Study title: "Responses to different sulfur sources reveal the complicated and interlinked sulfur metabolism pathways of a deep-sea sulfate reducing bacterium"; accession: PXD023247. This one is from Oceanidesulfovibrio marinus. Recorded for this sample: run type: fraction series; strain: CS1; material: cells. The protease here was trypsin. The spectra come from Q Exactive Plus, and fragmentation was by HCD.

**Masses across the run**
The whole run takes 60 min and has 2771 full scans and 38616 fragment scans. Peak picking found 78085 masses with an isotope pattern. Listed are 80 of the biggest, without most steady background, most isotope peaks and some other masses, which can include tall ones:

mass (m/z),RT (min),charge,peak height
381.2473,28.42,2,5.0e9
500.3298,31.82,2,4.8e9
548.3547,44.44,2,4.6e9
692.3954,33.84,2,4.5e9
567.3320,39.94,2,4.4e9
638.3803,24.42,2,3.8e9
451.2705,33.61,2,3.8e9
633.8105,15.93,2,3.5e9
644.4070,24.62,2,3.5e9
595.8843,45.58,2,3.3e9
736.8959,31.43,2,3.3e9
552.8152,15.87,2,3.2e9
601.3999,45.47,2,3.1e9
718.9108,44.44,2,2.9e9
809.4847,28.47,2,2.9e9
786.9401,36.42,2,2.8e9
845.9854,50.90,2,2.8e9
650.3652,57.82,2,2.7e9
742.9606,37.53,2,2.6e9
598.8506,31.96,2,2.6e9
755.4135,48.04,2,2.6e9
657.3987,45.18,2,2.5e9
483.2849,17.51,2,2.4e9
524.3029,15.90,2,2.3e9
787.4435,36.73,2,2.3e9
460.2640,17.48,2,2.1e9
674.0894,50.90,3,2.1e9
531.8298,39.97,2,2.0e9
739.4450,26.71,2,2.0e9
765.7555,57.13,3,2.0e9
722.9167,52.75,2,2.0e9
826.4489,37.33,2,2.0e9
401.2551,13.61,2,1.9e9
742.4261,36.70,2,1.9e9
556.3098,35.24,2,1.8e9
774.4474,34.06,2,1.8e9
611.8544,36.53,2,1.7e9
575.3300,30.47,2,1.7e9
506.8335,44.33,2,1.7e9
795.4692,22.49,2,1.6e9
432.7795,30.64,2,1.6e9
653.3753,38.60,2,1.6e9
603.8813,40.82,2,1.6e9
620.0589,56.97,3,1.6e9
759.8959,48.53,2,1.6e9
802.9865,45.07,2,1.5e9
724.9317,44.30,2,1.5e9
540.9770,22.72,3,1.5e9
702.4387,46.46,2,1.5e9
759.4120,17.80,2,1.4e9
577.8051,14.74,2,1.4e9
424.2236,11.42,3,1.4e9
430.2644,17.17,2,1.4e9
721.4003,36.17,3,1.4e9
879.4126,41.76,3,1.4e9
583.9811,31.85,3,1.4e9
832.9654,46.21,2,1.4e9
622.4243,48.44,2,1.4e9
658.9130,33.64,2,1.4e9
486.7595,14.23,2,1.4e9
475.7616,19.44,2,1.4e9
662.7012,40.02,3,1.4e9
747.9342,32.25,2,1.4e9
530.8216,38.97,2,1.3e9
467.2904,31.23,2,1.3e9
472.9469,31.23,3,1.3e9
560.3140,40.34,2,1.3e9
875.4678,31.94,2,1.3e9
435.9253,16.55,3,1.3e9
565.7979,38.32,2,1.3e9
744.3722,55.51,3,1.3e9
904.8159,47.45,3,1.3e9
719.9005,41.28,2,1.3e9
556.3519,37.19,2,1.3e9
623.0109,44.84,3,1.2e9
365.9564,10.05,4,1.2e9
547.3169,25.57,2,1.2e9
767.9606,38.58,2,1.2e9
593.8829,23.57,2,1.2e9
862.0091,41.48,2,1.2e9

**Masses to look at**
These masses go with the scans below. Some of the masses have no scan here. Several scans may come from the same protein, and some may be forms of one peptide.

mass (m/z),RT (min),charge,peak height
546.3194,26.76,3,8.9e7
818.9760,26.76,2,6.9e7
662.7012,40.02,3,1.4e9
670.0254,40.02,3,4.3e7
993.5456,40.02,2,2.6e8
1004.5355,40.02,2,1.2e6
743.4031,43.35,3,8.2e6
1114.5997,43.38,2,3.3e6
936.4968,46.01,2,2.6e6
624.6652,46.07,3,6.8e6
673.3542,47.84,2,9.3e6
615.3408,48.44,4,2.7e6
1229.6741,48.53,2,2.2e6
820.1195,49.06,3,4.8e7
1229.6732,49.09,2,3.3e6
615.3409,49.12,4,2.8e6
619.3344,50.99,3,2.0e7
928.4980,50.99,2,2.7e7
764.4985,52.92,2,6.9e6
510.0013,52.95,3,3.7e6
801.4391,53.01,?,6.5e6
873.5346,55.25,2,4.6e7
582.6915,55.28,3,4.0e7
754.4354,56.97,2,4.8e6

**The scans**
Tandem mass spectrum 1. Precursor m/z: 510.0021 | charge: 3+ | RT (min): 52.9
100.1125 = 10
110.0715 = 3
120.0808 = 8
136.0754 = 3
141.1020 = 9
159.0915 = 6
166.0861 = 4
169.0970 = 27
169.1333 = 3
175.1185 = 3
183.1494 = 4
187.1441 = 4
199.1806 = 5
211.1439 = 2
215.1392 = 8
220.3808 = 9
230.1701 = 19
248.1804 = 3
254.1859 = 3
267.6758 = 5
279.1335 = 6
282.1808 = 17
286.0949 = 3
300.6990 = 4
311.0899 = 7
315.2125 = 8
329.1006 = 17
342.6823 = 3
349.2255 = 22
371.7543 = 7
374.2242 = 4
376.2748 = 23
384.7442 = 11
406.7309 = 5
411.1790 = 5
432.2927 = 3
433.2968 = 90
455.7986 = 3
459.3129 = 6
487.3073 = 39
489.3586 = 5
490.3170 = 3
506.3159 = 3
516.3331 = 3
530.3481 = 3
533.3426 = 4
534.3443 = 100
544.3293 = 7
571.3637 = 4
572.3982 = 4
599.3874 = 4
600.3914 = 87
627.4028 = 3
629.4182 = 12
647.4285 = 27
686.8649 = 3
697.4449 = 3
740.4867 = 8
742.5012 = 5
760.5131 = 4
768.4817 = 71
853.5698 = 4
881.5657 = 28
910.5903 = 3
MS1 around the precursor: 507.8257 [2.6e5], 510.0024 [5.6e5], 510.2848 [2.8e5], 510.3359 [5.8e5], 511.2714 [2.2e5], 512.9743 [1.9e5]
Possible sequences:
1) [TMT6plex]-SGIIPALLTGK[TMT6plex] 0.99
Peak assignments:
ion	m/z
y1	376.2748
y2	433.2968
y3	534.3443
y3 2+	267.6758
y4	647.4285
y5	760.5131
b2	374.2242
b3	487.3073
b4	600.3914
b5	697.4449
b6	768.4817
b7	881.5657
y3-H2O	516.3331
y4-H2O	629.4182
y4-H2O 2+	315.2125
y5-H2O	742.5012
y5-H2O 2+	371.7543
y7-H2O	910.5903
y7-H2O 2+	455.7986
a3	459.3129
a4	572.3982
a6	740.4867
a7	853.5698
int. PA-CO	141.1020
int. PA	169.0970
int. IP-CO	183.1494
int. LT-CO	187.1441
int. IP	211.1439
int. LT	215.1392
int. IPA	282.1808
cleaved tag	230.1701

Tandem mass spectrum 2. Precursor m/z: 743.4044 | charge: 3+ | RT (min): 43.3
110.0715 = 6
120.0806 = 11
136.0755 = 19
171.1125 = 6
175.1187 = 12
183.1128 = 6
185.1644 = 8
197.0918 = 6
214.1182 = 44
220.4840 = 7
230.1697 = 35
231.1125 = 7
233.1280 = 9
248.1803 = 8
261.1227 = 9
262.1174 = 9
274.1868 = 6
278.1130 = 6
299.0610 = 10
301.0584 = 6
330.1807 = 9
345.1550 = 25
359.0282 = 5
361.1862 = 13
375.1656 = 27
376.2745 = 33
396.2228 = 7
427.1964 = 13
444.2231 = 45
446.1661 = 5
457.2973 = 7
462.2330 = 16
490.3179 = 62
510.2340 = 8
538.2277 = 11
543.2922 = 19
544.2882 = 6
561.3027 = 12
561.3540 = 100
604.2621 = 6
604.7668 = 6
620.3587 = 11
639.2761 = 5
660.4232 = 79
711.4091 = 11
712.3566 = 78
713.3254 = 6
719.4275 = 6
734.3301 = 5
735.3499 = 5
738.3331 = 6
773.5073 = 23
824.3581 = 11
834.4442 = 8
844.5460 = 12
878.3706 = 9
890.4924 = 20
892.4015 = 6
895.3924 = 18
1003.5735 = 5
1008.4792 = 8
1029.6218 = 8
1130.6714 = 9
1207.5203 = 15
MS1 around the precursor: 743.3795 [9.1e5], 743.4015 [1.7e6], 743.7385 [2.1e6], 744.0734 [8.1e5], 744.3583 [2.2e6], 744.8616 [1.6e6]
Possible sequences:
1) VNFTVPYNYTGQAIVANK[TMT6plex] 0.99
Peak assignments:
ion	m/z
y1	376.2745
y2	490.3179
y3	561.3540
y4	660.4232
y5	773.5073
y6	844.5460
y8	1029.6218
y9	1130.6714
y13 2+	834.4442
b2	214.1182
b3	361.1862
b4	462.2330
b5	561.3027
b2-NH3	197.0918
b4-H2O	444.2231
b5-H2O	543.2922
int. VA	171.1125
int. PY-CO	233.1280
int. PY	261.1227
int. NF	262.1174
int. YN	278.1130
int. PYN	375.1656
int. PYNY	538.2277
int. PYNYT	639.2761
immonium F	120.0806
immonium Y	136.0755
cleaved tag	230.1697

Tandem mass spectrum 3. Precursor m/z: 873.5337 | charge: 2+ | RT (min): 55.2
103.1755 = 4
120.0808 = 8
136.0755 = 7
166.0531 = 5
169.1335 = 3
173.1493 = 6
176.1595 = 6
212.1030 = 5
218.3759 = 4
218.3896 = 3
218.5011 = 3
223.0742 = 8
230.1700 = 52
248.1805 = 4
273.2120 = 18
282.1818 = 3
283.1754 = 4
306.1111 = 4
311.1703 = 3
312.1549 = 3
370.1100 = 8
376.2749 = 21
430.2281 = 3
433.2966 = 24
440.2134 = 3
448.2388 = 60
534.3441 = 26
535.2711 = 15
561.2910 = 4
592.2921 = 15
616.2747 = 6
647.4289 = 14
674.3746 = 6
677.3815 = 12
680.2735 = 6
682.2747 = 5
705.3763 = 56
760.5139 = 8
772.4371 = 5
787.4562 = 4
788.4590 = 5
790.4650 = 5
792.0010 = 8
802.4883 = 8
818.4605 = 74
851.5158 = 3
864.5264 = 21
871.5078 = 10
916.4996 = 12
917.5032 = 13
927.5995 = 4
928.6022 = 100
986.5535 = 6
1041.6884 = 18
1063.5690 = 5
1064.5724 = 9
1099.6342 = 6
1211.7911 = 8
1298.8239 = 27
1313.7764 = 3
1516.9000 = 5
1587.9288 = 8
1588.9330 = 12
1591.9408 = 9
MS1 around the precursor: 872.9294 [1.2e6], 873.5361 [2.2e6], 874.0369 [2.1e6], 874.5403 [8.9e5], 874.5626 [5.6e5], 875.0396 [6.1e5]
Relative to scan 1, the neutral mass is about 218.07 Da heavier. The peaks in common include that scan's y1, y2, y3, y4 and y5. Shifted by that mass: scan 1's b2 to 592.2921 (b3 here), b3 to 705.3763 (b4 here), b4 to 818.4605 (b5 here), b6 to 986.5535 (b7 here), b7 to 1099.6342 (b8 here).
Possible sequences:
1) [TMT6plex]-W[Dioxidation]SGIIPALLTGK[TMT6plex] 0.90
Peak assignments:
ion	m/z
y1	376.2749
y2	433.2966
y3	534.3441
y4	647.4289
y5	760.5139
y7	928.6022
y8	1041.6884
y10	1211.7911
y11	1298.8239
b1	448.2388
b2	535.2711
b3	592.2921
b4	705.3763
b5	818.4605
b7	986.5535
b8	1099.6342
b10	1313.7764
a4	677.3815
a5	790.4650
prec-H2O 2+	864.5264
int. IPA	282.1818
cleaved tag	230.1700

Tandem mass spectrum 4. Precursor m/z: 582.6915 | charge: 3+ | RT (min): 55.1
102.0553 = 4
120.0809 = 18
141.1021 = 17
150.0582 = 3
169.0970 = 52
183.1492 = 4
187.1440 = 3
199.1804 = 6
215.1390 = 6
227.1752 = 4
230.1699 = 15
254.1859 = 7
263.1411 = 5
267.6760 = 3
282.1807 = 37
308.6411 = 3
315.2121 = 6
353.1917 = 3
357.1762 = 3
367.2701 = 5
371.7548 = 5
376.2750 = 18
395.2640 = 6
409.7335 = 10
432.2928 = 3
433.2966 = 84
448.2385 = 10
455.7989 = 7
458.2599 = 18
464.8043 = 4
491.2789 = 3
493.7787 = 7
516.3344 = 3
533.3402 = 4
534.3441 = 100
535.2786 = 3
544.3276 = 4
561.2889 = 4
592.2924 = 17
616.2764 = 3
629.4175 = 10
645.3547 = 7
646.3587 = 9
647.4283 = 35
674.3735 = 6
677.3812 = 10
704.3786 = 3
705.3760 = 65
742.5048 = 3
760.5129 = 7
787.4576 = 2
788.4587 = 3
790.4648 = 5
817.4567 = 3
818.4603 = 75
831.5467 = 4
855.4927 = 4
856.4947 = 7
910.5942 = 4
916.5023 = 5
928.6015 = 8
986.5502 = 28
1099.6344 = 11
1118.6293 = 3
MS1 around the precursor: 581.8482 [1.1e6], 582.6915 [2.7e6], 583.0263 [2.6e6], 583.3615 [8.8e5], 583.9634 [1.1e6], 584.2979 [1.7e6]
The same neutral mass as scan 3, at another charge and at about the same time. The peaks in common include scan 3's b7, b8, y1, y2, y3, y4, y5 and y7.
Possible sequences:
1) [TMT6plex]-W[Dioxidation]SGIIPALLTGK[TMT6plex] 0.90
Peak assignments:
ion	m/z
y1	376.2750
y2	433.2966
y3	534.3441
y3 2+	267.6760
y4	647.4283
y5	760.5129
y6	831.5467
y7	928.6015
y7 2+	464.8043
b1	448.2385
b3	592.2924
b4	705.3760
b5	818.4603
b7	986.5502
b8	1099.6344
y3-H2O	516.3344
y4-H2O	629.4175
y4-H2O 2+	315.2121
y5-H2O	742.5048
y5-H2O 2+	371.7548
y7-H2O	910.5942
y7-H2O 2+	455.7989
a4	677.3812
a5	790.4648
int. PA-CO	141.1021
int. PA	169.0970
int. LT-CO	187.1440
int. II-CO	199.1804
int. LT	215.1390
int. II	227.1752
int. IPA	282.1807
int. IIPA	395.2640
cleaved tag	230.1699

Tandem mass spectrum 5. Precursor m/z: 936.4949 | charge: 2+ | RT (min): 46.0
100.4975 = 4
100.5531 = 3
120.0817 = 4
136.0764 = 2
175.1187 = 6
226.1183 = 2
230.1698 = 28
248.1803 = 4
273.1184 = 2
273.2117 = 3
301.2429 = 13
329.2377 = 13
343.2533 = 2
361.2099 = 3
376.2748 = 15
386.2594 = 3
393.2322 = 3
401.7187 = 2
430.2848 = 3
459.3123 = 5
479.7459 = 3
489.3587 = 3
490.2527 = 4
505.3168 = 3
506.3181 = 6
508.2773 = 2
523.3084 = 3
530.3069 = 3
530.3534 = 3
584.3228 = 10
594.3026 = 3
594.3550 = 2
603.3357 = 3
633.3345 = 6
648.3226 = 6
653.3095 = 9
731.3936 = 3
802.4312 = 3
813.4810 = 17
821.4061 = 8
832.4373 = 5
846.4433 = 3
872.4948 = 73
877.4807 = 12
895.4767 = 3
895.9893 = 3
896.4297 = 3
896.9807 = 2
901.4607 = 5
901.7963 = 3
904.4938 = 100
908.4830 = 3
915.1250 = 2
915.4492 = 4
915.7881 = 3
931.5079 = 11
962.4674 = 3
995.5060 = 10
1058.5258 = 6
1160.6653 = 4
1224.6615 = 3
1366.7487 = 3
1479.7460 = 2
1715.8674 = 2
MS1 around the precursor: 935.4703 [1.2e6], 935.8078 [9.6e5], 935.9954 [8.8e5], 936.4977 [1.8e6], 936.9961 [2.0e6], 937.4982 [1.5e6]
Possible sequences:
1) [TMT6plex]-VGM[Oxidation]DTFVPWAM[Oxidation]K[TMT6plex] 0.99
Peak assignments:
ion	m/z
y1	376.2748
y2	523.3084
y5	877.4807
y8	1224.6615
b1	329.2377
b2	386.2594
b4	648.3226
b6	896.4297
b7	995.5060
y2-CH4SO	459.3123
y5-CH4SO	813.4810
y8-CH4SO	1160.6653
y11-CH4SO	1479.7460
b4-CH4SO	584.3228
b6-CH4SO	832.4373
b7-CH4SO	931.5079
a1	301.2429
prec-CH4SO 2+	904.4938
immonium F	120.0817
cleaved tag	230.1698
Another precursor seems to contribute: [TMT6plex]-VC[Carbamidomethyl]IEAC[Carbamidomethyl]SGQAIMSNPDGGVPVFDR (3+), giving y1 175.1187, y5 633.3345, b4 731.3936, b5 802.4312, y8 846.4433, b6 962.4674, y10 1058.5258

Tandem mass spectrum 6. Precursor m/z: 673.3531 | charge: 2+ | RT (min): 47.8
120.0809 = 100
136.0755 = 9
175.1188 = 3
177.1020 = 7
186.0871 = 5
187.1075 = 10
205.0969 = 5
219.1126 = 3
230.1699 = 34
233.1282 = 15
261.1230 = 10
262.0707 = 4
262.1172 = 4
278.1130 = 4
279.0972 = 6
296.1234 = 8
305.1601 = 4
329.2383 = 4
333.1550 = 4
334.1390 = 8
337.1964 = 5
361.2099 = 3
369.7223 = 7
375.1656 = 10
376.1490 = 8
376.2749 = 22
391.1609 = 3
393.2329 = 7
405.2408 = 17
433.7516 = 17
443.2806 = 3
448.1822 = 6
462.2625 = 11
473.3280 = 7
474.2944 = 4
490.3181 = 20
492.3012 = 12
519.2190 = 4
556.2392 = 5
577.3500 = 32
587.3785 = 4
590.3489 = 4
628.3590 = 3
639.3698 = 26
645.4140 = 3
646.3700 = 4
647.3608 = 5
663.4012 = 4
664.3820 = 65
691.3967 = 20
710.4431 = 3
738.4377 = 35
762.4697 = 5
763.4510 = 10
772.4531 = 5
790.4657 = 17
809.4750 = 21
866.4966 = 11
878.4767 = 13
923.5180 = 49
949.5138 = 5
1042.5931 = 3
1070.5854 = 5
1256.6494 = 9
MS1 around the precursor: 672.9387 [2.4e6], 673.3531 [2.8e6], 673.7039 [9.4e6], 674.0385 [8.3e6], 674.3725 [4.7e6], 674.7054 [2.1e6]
Possible sequences:
1) [TMT6plex]-VNFTVPYNY 0.80
Peak assignments:
ion	m/z
y2	296.1234
y4	556.2392
b1	329.2383
b2	443.2806
b3	590.3489
b4	691.3967
b5	790.4657
y2-H2O	278.1130
y2-NH3	279.0972
b5-H2O	772.4531
a4	663.4012
a5	762.4697
int. PYN	375.1656
immonium F	120.0809
immonium Y	136.0755
cleaved tag	230.1699

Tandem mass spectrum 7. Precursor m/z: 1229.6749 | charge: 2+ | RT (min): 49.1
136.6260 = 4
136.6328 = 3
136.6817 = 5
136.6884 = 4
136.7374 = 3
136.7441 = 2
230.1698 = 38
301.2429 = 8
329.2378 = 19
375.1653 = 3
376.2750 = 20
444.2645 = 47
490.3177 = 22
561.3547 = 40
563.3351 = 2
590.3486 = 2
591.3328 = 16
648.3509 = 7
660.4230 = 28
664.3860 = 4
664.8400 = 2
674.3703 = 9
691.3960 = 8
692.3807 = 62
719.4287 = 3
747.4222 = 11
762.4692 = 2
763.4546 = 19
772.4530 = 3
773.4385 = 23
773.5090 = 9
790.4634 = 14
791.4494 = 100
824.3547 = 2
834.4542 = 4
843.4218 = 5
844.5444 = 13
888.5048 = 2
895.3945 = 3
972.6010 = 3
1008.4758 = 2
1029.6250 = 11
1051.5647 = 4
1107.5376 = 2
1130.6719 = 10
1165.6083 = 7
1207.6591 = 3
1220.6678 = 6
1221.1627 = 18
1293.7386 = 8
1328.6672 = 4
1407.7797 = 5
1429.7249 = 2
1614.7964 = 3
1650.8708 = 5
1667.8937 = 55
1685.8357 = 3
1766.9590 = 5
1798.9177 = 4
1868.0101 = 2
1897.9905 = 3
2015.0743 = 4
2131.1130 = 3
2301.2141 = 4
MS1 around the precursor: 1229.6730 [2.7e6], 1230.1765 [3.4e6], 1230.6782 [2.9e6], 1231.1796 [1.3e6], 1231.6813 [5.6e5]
Compared with scan 2, the neutral mass is about 230.14 Da heavier. Shared peaks include that scan's y2, y3, y4, y5, y6, y8, y9 and y13 2+. Shifted by that mass: that scan's b2 to 444.2645, b3 to 591.3328, b4 to 692.3807, b5 to 791.4494.
Possible sequences:
1) [TMT6plex]-VN[Deamidated]FTVPYNYTGQAIVANK[TMT6plex] 0.99
Peak assignments:
ion	m/z
y1	376.2750
y2	490.3177
y3	561.3547
y4	660.4230
y5	773.5090
y6	844.5444
y7	972.6010
y8	1029.6250
y9	1130.6719
y10	1293.7386
y11	1407.7797
y13	1667.8937
y13 2+	834.4542
y14	1766.9590
y15	1868.0101
y16	2015.0743
b1	329.2378
b2	444.2645
b3	591.3328
b4	692.3807
b5	791.4494
b6	888.5048
b7	1051.5647
b8	1165.6083
b9	1328.6672
b10	1429.7249
b12	1614.7964
b13	1685.8357
b14	1798.9177
b15	1897.9905
y13-NH3	1650.8708
b4-H2O	674.3703
b5-H2O	773.4385
a1	301.2429
a3	563.3351
a4	664.3860
a5	763.4546
prec-H2O 2+	1220.6678
prec-NH3 2+	1221.1627
int. PYN	375.1653
cleaved tag	230.1698

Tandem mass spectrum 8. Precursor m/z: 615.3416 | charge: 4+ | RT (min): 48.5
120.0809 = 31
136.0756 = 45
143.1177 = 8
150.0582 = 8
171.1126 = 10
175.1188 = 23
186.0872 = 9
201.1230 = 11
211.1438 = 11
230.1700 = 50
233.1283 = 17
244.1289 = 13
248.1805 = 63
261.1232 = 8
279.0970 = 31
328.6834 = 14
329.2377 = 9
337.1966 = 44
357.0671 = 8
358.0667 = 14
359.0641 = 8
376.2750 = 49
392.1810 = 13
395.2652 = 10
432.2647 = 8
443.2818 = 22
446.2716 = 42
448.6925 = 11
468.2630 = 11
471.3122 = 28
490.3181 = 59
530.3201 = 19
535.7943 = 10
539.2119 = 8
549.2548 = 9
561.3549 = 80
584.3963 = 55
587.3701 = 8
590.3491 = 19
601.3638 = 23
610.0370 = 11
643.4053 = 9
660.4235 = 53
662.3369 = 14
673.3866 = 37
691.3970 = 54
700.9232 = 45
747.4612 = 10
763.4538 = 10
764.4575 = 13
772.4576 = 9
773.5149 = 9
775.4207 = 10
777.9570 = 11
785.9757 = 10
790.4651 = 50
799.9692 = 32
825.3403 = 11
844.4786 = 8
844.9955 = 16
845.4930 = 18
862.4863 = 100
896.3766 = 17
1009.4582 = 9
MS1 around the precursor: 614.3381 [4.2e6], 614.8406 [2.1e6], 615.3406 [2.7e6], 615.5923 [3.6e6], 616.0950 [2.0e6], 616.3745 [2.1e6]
Same neutral mass as scan 7, in a different charge state. A modification may sit on another residue here, which would move the fragments between the two sites. The peaks in common include that scan's b1, y1, y2, y3, y4 and y5.
Possible sequences:
1) [TMT6plex]-VNFTVPYN[Deamidated]YTGQAIVANK[TMT6plex] 0.70
2) [TMT6plex]-VNFTVPYNYTGQ[Deamidated]AIVANK[TMT6plex] 0.15
Peak assignments for the first candidate:
ion	m/z
y1	376.2750
y2	490.3181
y3	561.3549
y4	660.4235
y5	773.5149
b1	329.2377
b2	443.2818
b3	590.3491
b4	691.3970
b5	790.4651
b4-H2O	673.3866
b5-H2O	772.4576
int. PYN[Deamidated]Y	539.2119
immonium F	120.0809
immonium Y	136.0756
cleaved tag	230.1700

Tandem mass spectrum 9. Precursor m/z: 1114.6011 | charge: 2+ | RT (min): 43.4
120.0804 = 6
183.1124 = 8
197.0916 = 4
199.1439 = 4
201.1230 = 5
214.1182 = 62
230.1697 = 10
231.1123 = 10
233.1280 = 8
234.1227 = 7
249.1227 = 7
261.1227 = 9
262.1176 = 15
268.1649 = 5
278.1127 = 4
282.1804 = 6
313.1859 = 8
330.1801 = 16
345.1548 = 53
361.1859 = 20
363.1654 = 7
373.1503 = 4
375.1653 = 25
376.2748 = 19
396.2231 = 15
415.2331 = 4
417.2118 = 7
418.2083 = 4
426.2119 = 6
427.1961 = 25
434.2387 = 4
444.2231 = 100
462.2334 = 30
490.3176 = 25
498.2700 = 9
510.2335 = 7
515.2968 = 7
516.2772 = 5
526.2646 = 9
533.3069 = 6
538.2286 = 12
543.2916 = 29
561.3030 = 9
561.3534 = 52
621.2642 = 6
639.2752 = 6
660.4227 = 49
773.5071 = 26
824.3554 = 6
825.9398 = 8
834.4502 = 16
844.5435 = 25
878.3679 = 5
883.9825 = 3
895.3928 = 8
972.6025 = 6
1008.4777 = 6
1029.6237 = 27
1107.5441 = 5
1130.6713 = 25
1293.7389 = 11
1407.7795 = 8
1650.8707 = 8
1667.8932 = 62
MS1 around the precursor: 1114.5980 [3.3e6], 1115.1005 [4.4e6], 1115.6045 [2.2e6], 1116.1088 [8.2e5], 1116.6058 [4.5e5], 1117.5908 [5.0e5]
Same neutral mass as scan 2, at another charge and at about the same time. The peaks in common include that scan's y2, y3, y4, y5, y6, y8, y9 and y13 2+.
Possible sequences:
1) VNFTVPYNYTGQAIVANK[TMT6plex] 0.99
Peak assignments:
ion	m/z
y1	376.2748
y2	490.3176
y3	561.3534
y4	660.4227
y5	773.5071
y6	844.5435
y7	972.6025
y8	1029.6237
y9	1130.6713
y10	1293.7389
y11	1407.7795
y13	1667.8932
y13 2+	834.4502
y14 2+	883.9825
b2	214.1182
b3	361.1859
b4	462.2334
b5	561.3030
y13-NH3	1650.8707
y13-NH3 2+	825.9398
b2-NH3	197.0916
b4-H2O	444.2231
b5-H2O	543.2916
a4	434.2387
a5	533.3069
int. TV-H2O	183.1124
int. TV	201.1230
int. FT-H2O	231.1123
int. PY-CO	233.1280
int. NF-CO	234.1227
int. FT	249.1227
int. PY	261.1227
int. NF	262.1176
int. YN	278.1127
int. QAI	313.1859
int. NFT-H2O	345.1548
int. NFT	363.1654
int. PYN	375.1653
int. PYNY	538.2286
int. PYNYT	639.2752
immonium F	120.0804
cleaved tag	230.1697

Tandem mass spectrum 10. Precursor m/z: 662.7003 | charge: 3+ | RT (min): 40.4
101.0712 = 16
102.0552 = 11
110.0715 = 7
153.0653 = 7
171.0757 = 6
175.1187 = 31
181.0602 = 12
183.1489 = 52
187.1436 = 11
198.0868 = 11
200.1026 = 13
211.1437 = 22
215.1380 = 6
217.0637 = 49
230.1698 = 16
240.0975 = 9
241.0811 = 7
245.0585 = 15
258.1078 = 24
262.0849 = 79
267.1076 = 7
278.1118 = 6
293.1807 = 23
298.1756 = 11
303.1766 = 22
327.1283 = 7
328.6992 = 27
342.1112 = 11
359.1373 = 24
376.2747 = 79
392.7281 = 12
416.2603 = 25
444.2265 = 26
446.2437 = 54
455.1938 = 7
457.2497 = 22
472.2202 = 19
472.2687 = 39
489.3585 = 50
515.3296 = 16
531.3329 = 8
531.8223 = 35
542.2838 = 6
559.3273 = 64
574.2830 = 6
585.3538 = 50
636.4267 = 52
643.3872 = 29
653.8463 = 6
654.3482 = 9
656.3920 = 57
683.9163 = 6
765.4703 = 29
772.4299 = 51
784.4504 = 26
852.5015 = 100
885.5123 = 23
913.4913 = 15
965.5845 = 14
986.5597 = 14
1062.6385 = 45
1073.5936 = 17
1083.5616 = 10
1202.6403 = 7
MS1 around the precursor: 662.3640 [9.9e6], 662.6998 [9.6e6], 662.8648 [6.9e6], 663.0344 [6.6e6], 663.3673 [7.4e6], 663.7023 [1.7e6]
Possible sequences:
1) [TMT6plex]-NQLAQESTIEQVLQR 0.99
Peak assignments:
ion	m/z
y1	175.1187
y2	303.1766
y3	416.2603
y4	515.3296
y5	643.3872
y6	772.4299
y7	885.5123
y8	986.5597
y9	1073.5936
y10	1202.6403
b2	472.2687
b3	585.3538
b4	656.3920
b5	784.4504
b6	913.4913
b8-H2O	1083.5616
immonium Q	101.0712
immonium E	102.0552
cleaved tag	230.1698

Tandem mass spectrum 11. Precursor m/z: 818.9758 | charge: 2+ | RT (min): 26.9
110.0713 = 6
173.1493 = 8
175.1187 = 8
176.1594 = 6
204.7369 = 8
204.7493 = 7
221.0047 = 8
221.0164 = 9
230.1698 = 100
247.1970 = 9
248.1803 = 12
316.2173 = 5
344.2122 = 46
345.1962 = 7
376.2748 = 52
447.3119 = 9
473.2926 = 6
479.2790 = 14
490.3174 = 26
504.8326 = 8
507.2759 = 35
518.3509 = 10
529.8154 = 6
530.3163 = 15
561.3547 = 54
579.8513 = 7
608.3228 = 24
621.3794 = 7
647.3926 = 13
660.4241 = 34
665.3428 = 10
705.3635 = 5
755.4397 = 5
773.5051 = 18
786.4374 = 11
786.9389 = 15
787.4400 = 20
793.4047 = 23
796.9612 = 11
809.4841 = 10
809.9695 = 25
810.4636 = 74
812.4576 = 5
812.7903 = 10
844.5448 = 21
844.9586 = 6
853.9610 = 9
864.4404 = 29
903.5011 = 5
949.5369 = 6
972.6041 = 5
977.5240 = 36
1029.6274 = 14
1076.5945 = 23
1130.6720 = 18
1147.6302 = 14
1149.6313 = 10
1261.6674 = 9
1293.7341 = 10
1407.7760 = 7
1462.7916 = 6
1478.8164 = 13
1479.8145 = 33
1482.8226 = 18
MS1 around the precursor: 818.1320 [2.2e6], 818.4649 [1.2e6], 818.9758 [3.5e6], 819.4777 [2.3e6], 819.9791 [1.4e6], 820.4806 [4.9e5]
Compared with scan 9, this peptide measures about 591.25 Da lighter. Shared peaks include scan 9's y3, y4, y5, y6, y7, y8, y9 and y10.
Possible sequences:
1) [TMT6plex]-NYTGQAIVANK[TMT6plex] 0.99
Peak assignments:
ion	m/z
y1	376.2748
y2	490.3174
y3	561.3547
y4	660.4241
y5	773.5051
y6	844.5448
y7	972.6041
y8	1029.6274
y9	1130.6720
y10	1293.7341
b1	344.2122
b2	507.2759
b3	608.3228
b4	665.3428
b5	793.4047
b6	864.4404
b7	977.5240
b8	1076.5945
b9	1147.6302
b10	1261.6674
y2-NH3	473.2926
a1	316.2173
a2	479.2790
prec-H2O 2+	809.9695
prec-NH3 2+	810.4636
cleaved tag	230.1698

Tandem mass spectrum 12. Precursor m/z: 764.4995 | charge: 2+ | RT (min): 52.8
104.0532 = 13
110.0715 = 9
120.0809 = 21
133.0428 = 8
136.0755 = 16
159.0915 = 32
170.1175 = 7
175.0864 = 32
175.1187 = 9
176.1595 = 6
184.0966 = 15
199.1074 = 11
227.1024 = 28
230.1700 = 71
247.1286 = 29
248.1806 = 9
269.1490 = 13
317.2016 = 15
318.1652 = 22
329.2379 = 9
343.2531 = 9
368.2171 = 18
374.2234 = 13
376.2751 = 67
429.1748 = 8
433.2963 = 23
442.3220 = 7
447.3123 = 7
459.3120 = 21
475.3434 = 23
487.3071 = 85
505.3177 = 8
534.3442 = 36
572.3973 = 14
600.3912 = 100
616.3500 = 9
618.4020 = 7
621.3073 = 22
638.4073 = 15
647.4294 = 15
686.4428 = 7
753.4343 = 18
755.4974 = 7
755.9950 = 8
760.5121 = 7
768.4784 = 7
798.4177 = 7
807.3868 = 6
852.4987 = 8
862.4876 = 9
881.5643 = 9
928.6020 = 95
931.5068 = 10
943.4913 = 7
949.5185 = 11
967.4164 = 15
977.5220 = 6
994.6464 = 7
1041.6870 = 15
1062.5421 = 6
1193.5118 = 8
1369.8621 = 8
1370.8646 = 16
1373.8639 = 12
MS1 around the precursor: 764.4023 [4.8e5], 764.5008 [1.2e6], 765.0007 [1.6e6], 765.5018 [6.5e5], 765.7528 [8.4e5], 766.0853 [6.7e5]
Same neutral mass as scan 1, in a different charge state and at about the same time. Recurring here: scan 1's b4, b6, b7, y1, y2, y3, y4 and y5.
Possible sequences:
1) [TMT6plex]-SGIIPALLTGK[TMT6plex] 0.99
Peak assignments:
ion	m/z
y1	376.2751
y2	433.2963
y3	534.3442
y4	647.4294
y5	760.5121
y7	928.6020
y8	1041.6870
b1	317.2016
b2	374.2234
b3	487.3071
b4	600.3912
b6	768.4784
b7	881.5643
b8	994.6464
a3	459.3120
a4	572.3973
prec-H2O 2+	755.4974
cleaved tag	230.1700
prec-H2O 2+ iso1	755.9950

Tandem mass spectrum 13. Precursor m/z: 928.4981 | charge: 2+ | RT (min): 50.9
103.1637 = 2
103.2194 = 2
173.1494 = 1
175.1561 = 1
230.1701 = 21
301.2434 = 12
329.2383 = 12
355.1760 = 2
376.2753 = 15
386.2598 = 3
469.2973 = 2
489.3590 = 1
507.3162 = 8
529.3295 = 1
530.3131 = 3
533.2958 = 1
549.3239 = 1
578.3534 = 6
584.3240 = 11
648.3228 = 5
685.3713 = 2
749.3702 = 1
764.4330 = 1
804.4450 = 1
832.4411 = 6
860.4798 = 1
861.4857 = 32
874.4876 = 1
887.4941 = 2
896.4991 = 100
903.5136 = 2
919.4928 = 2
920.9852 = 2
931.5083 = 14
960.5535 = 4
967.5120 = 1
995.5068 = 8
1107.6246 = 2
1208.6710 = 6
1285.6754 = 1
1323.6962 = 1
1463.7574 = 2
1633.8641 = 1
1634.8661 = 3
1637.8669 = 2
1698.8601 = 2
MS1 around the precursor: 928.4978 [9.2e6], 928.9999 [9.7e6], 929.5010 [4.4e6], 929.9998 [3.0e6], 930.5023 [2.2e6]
Compared with scan 5, the neutral mass is about 15.99 Da lighter. The peaks in common include that scan's b1, b2, b4, b7 and y1. Moved by the same mass: scan 5's y2 to 507.3162, y5 to 861.4857, y8 to 1208.6710.
Possible sequences:
1) [TMT6plex]-VGM[Oxidation]DTFVPWAMK[TMT6plex] 0.99
Peak assignments:
ion	m/z
y1	376.2753
y2	507.3162
y3	578.3534
y4	764.4330
y5	861.4857
y6	960.5535
y7	1107.6246
y8	1208.6710
y9	1323.6962
b1	329.2383
b2	386.2598
b3	533.2958
b4	648.3228
b5	749.3702
b7	995.5068
y11-CH4SO	1463.7574
b3-CH4SO	469.2973
b4-CH4SO	584.3240
b5-CH4SO	685.3713
b6-CH4SO	832.4411
b7-CH4SO	931.5083
b10-CH4SO	1285.6754
a1	301.2434
a7	967.5120
prec-CH4SO 2+	896.4991
prec-H2O 2+	919.4928
int. PWA	355.1760
cleaved tag	230.1701

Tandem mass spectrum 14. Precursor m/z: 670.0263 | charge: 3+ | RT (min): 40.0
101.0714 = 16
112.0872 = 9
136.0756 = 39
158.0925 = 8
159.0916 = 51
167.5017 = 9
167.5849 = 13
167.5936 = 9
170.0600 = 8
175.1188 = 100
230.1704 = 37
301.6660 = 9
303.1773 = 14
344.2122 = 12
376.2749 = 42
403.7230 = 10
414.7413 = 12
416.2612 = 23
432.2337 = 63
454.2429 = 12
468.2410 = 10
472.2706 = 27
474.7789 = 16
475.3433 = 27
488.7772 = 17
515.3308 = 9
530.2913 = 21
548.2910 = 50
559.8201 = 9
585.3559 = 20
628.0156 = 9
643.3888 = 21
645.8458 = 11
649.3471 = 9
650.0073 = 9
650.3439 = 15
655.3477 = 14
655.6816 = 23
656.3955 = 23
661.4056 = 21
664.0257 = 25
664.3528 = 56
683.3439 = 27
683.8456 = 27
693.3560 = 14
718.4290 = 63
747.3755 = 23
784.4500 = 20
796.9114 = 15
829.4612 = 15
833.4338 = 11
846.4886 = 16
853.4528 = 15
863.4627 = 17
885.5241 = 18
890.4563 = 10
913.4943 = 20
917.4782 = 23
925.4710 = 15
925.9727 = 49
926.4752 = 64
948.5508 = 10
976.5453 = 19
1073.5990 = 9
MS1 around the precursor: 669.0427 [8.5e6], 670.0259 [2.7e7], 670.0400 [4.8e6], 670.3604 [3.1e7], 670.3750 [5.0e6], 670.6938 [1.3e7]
Against scan 10, the neutral mass is about 21.98 Da heavier. Recurring here: that scan's b5, y1, y2, y3, y4, y5, y7 and y9.
Possible sequences:
1) [TMT6plex]-NQLAQESTIEQVLQR, carrying a sodium ion in place of a proton (+21.982 Da) at an undetermined site 0.90
Peak assignments:
ion	m/z
y1	175.1188
y2	303.1773
y3	416.2612
y4	515.3308
y5	643.3888
y7	885.5241
y9	1073.5990
b1	344.2122
b2	472.2706
b3	585.3559
b4	656.3955
b5	784.4500
y1-NH3	158.0925
prec-H2O 3+	664.0257
prec-NH3 3+	664.3528
immonium Q	101.0714
immonium R-NH3	112.0872
cleaved tag	230.1704

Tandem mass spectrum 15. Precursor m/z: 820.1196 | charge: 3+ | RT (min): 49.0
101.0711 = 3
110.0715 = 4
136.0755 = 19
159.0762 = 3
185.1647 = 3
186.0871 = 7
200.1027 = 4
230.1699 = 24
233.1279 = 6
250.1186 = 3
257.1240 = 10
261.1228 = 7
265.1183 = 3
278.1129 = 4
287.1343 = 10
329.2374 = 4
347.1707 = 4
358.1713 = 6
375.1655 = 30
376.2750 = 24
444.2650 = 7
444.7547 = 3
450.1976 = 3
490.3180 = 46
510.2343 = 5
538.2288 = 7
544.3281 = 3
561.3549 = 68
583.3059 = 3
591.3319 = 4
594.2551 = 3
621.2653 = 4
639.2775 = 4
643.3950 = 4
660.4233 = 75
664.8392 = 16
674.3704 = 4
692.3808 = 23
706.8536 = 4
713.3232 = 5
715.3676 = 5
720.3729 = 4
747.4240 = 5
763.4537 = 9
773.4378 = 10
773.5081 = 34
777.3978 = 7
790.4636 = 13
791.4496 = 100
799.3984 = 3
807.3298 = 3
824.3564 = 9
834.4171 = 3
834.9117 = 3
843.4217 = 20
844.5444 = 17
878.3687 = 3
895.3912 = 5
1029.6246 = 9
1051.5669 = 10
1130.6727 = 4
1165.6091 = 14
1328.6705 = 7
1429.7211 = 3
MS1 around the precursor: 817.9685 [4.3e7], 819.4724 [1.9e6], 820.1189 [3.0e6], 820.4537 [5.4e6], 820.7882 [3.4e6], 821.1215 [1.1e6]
Same neutral mass as scan 7, at another charge and at about the same time. Recurring here: scan 7's y1, y2, y3, y4, y5, y6, y8 and y9.
Possible sequences:
1) [TMT6plex]-VN[Deamidated]FTVPYNYTGQAIVANK[TMT6plex] 0.99
Peak assignments:
ion	m/z
y1	376.2750
y2	490.3180
y3	561.3549
y4	660.4233
y5	773.5081
y6	844.5444
y8	1029.6246
y9	1130.6727
b1	329.2374
b2	444.2650
b3	591.3319
b4	692.3808
b5	791.4496
b7	1051.5669
b8	1165.6091
b9	1328.6705
b10	1429.7211
y3-NH3	544.3281
y4-NH3	643.3950
b4-H2O	674.3704
b5-H2O	773.4378
a5	763.4537
int. TG	159.0762
int. GQ	186.0871
int. QA	200.1027
int. PY-CO	233.1279
int. YN-CO	250.1186
int. GQA	257.1240
int. PY	261.1228
int. YT	265.1183
int. YN	278.1129
int. TGQ	287.1343
int. TGQA	358.1713
int. PYN	375.1655
int. YTGQ	450.1976
int. PYNY	538.2288
int. PYNYT	639.2775
immonium Q	101.0711
immonium Y	136.0755
cleaved tag	230.1699

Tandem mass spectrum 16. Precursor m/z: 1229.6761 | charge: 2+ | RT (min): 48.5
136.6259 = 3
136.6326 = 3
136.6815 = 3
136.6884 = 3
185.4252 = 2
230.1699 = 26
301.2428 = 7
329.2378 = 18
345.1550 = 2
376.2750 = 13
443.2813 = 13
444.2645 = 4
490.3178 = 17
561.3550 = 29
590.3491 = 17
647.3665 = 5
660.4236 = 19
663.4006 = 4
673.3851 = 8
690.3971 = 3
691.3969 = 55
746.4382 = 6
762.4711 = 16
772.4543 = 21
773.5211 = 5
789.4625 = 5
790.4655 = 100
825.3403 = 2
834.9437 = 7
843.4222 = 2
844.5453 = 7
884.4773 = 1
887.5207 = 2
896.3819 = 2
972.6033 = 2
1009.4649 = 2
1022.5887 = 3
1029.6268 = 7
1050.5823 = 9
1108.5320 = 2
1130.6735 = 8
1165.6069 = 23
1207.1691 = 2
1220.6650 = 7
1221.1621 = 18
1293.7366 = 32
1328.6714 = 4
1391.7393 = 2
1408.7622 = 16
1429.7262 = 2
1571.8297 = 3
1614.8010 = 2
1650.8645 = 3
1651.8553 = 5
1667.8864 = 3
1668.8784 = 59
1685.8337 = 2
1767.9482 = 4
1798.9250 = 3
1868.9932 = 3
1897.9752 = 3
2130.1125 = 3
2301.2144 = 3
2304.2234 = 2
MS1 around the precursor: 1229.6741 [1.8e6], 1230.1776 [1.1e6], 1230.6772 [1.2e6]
The same neutral mass as scan 15, in a different charge state and at about the same time. A modification may sit on another residue here, which would move the fragments between the two sites. The peaks in common include that scan's b10, y1, y2, y3, y4, y6, y8 and y9.
Possible sequences:
1) [TMT6plex]-VNFTVPYN[Deamidated]YTGQAIVANK[TMT6plex] 0.99
Peak assignments:
ion	m/z
y1	376.2750
y2	490.3178
y3	561.3550
y4	660.4236
y6	844.5453
y7	972.6033
y8	1029.6268
y9	1130.6735
y10	1293.7366
y10 2+	647.3665
y11	1408.7622
y12	1571.8297
y13	1668.8784
y13 2+	834.9437
y14	1767.9482
y14 2+	884.4773
y15	1868.9932
y17	2130.1125
b1	329.2378
b2	443.2813
b3	590.3491
b4	691.3969
b5	790.4655
b6	887.5207
b7	1050.5823
b8	1165.6069
b9	1328.6714
b10	1429.7262
b12	1614.8010
b13	1685.8337
b14	1798.9250
b15	1897.9752
y11-NH3	1391.7393
y13-H2O	1650.8645
y13-NH3	1651.8553
b4-H2O	673.3851
b5-H2O	772.4543
a1	301.2428
a4	663.4006
a5	762.4711
a7	1022.5887
prec-H2O 2+	1220.6650
prec-NH3 2+	1221.1621
cleaved tag	230.1699

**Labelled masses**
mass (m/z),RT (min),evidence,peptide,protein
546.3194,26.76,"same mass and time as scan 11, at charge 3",[TMT6plex]-NYTGQAIVANK[TMT6plex],Amino acid ABC transporter substrate-binding protein (A0A6P1ZCS0)
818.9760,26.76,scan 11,[TMT6plex]-NYTGQAIVANK[TMT6plex],Amino acid ABC transporter substrate-binding protein (A0A6P1ZCS0)
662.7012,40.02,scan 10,[TMT6plex]-NQLAQESTIEQVLQR,Amino acid ABC transporter substrate-binding protein (A0A6P1ZCS0)
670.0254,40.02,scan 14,"[TMT6plex]-NQLAQESTIEQVLQR and a sodium ion in place of a proton (+21.982 Da), position not fixed by the fragments",Amino acid ABC transporter substrate-binding protein (A0A6P1ZCS0)
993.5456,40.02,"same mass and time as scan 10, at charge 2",[TMT6plex]-NQLAQESTIEQVLQR,Amino acid ABC transporter substrate-binding protein (A0A6P1ZCS0)
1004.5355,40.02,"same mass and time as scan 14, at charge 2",[TMT6plex]-NQLAQESTIEQVLQR with a sodium ion in place of a proton (+21.982 Da) (unlocalised),Amino acid ABC transporter substrate-binding protein (A0A6P1ZCS0)
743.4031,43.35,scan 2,VNFTVPYNYTGQAIVANK[TMT6plex],Amino acid ABC transporter substrate-binding protein (A0A6P1ZCS0)
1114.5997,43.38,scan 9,VNFTVPYNYTGQAIVANK[TMT6plex],Amino acid ABC transporter substrate-binding protein (A0A6P1ZCS0)
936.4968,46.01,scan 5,[TMT6plex]-VGM[Oxidation]DTFVPWAM[Oxidation]K[TMT6plex],Amino acid ABC transporter substrate-binding protein (A0A6P1ZCS0)
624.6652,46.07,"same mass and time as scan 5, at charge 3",[TMT6plex]-VGM[Oxidation]DTFVPWAM[Oxidation]K[TMT6plex],Amino acid ABC transporter substrate-binding protein (A0A6P1ZCS0)
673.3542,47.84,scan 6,[TMT6plex]-VNFTVPYNY (uncertain),"Amino acid ABC transporter substrate-binding protein (A0A6P1ZCS0), if the peptide is right"
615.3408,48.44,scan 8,[TMT6plex]-VNFTVPYN[Deamidated]YTGQAIVANK[TMT6plex] (uncertain),Amino acid ABC transporter substrate-binding protein (A0A6P1ZCS0)
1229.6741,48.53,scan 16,[TMT6plex]-VNFTVPYN[Deamidated]YTGQAIVANK[TMT6plex],Amino acid ABC transporter substrate-binding protein (A0A6P1ZCS0)
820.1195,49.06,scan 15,[TMT6plex]-VN[Deamidated]FTVPYNYTGQAIVANK[TMT6plex],Amino acid ABC transporter substrate-binding protein (A0A6P1ZCS0)
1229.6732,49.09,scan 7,[TMT6plex]-VN[Deamidated]FTVPYNYTGQAIVANK[TMT6plex],Amino acid ABC transporter substrate-binding protein (A0A6P1ZCS0)
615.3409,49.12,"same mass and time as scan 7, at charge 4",[TMT6plex]-VN[Deamidated]FTVPYNYTGQAIVANK[TMT6plex],Amino acid ABC transporter substrate-binding protein (A0A6P1ZCS0)
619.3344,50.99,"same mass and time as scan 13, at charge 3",[TMT6plex]-VGM[Oxidation]DTFVPWAMK[TMT6plex],Amino acid ABC transporter substrate-binding protein (A0A6P1ZCS0)
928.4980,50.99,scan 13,[TMT6plex]-VGM[Oxidation]DTFVPWAMK[TMT6plex],Amino acid ABC transporter substrate-binding protein (A0A6P1ZCS0)
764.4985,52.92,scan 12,[TMT6plex]-SGIIPALLTGK[TMT6plex],Amino acid ABC transporter substrate-binding protein (A0A6P1ZCS0)
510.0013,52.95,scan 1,[TMT6plex]-SGIIPALLTGK[TMT6plex],Amino acid ABC transporter substrate-binding protein (A0A6P1ZCS0)
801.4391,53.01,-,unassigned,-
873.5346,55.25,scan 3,[TMT6plex]-W[Dioxidation]SGIIPALLTGK[TMT6plex],Amino acid ABC transporter substrate-binding protein (A0A6P1ZCS0)
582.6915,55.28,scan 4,[TMT6plex]-W[Dioxidation]SGIIPALLTGK[TMT6plex],Amino acid ABC transporter substrate-binding protein (A0A6P1ZCS0)
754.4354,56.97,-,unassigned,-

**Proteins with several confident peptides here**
- Scans 1, 2, 3, 4, 5, 7, 8, 9, 10, 11, 12, 13, 14, 15 and 16: 6 peptides of Amino acid ABC transporter substrate-binding protein (DQK91_17565, A0A6P1ZCS0). These scans cover residues 31-45, 50-61, 93-104 and 122-139 of its 277 residues. Scan 6 may belong here too.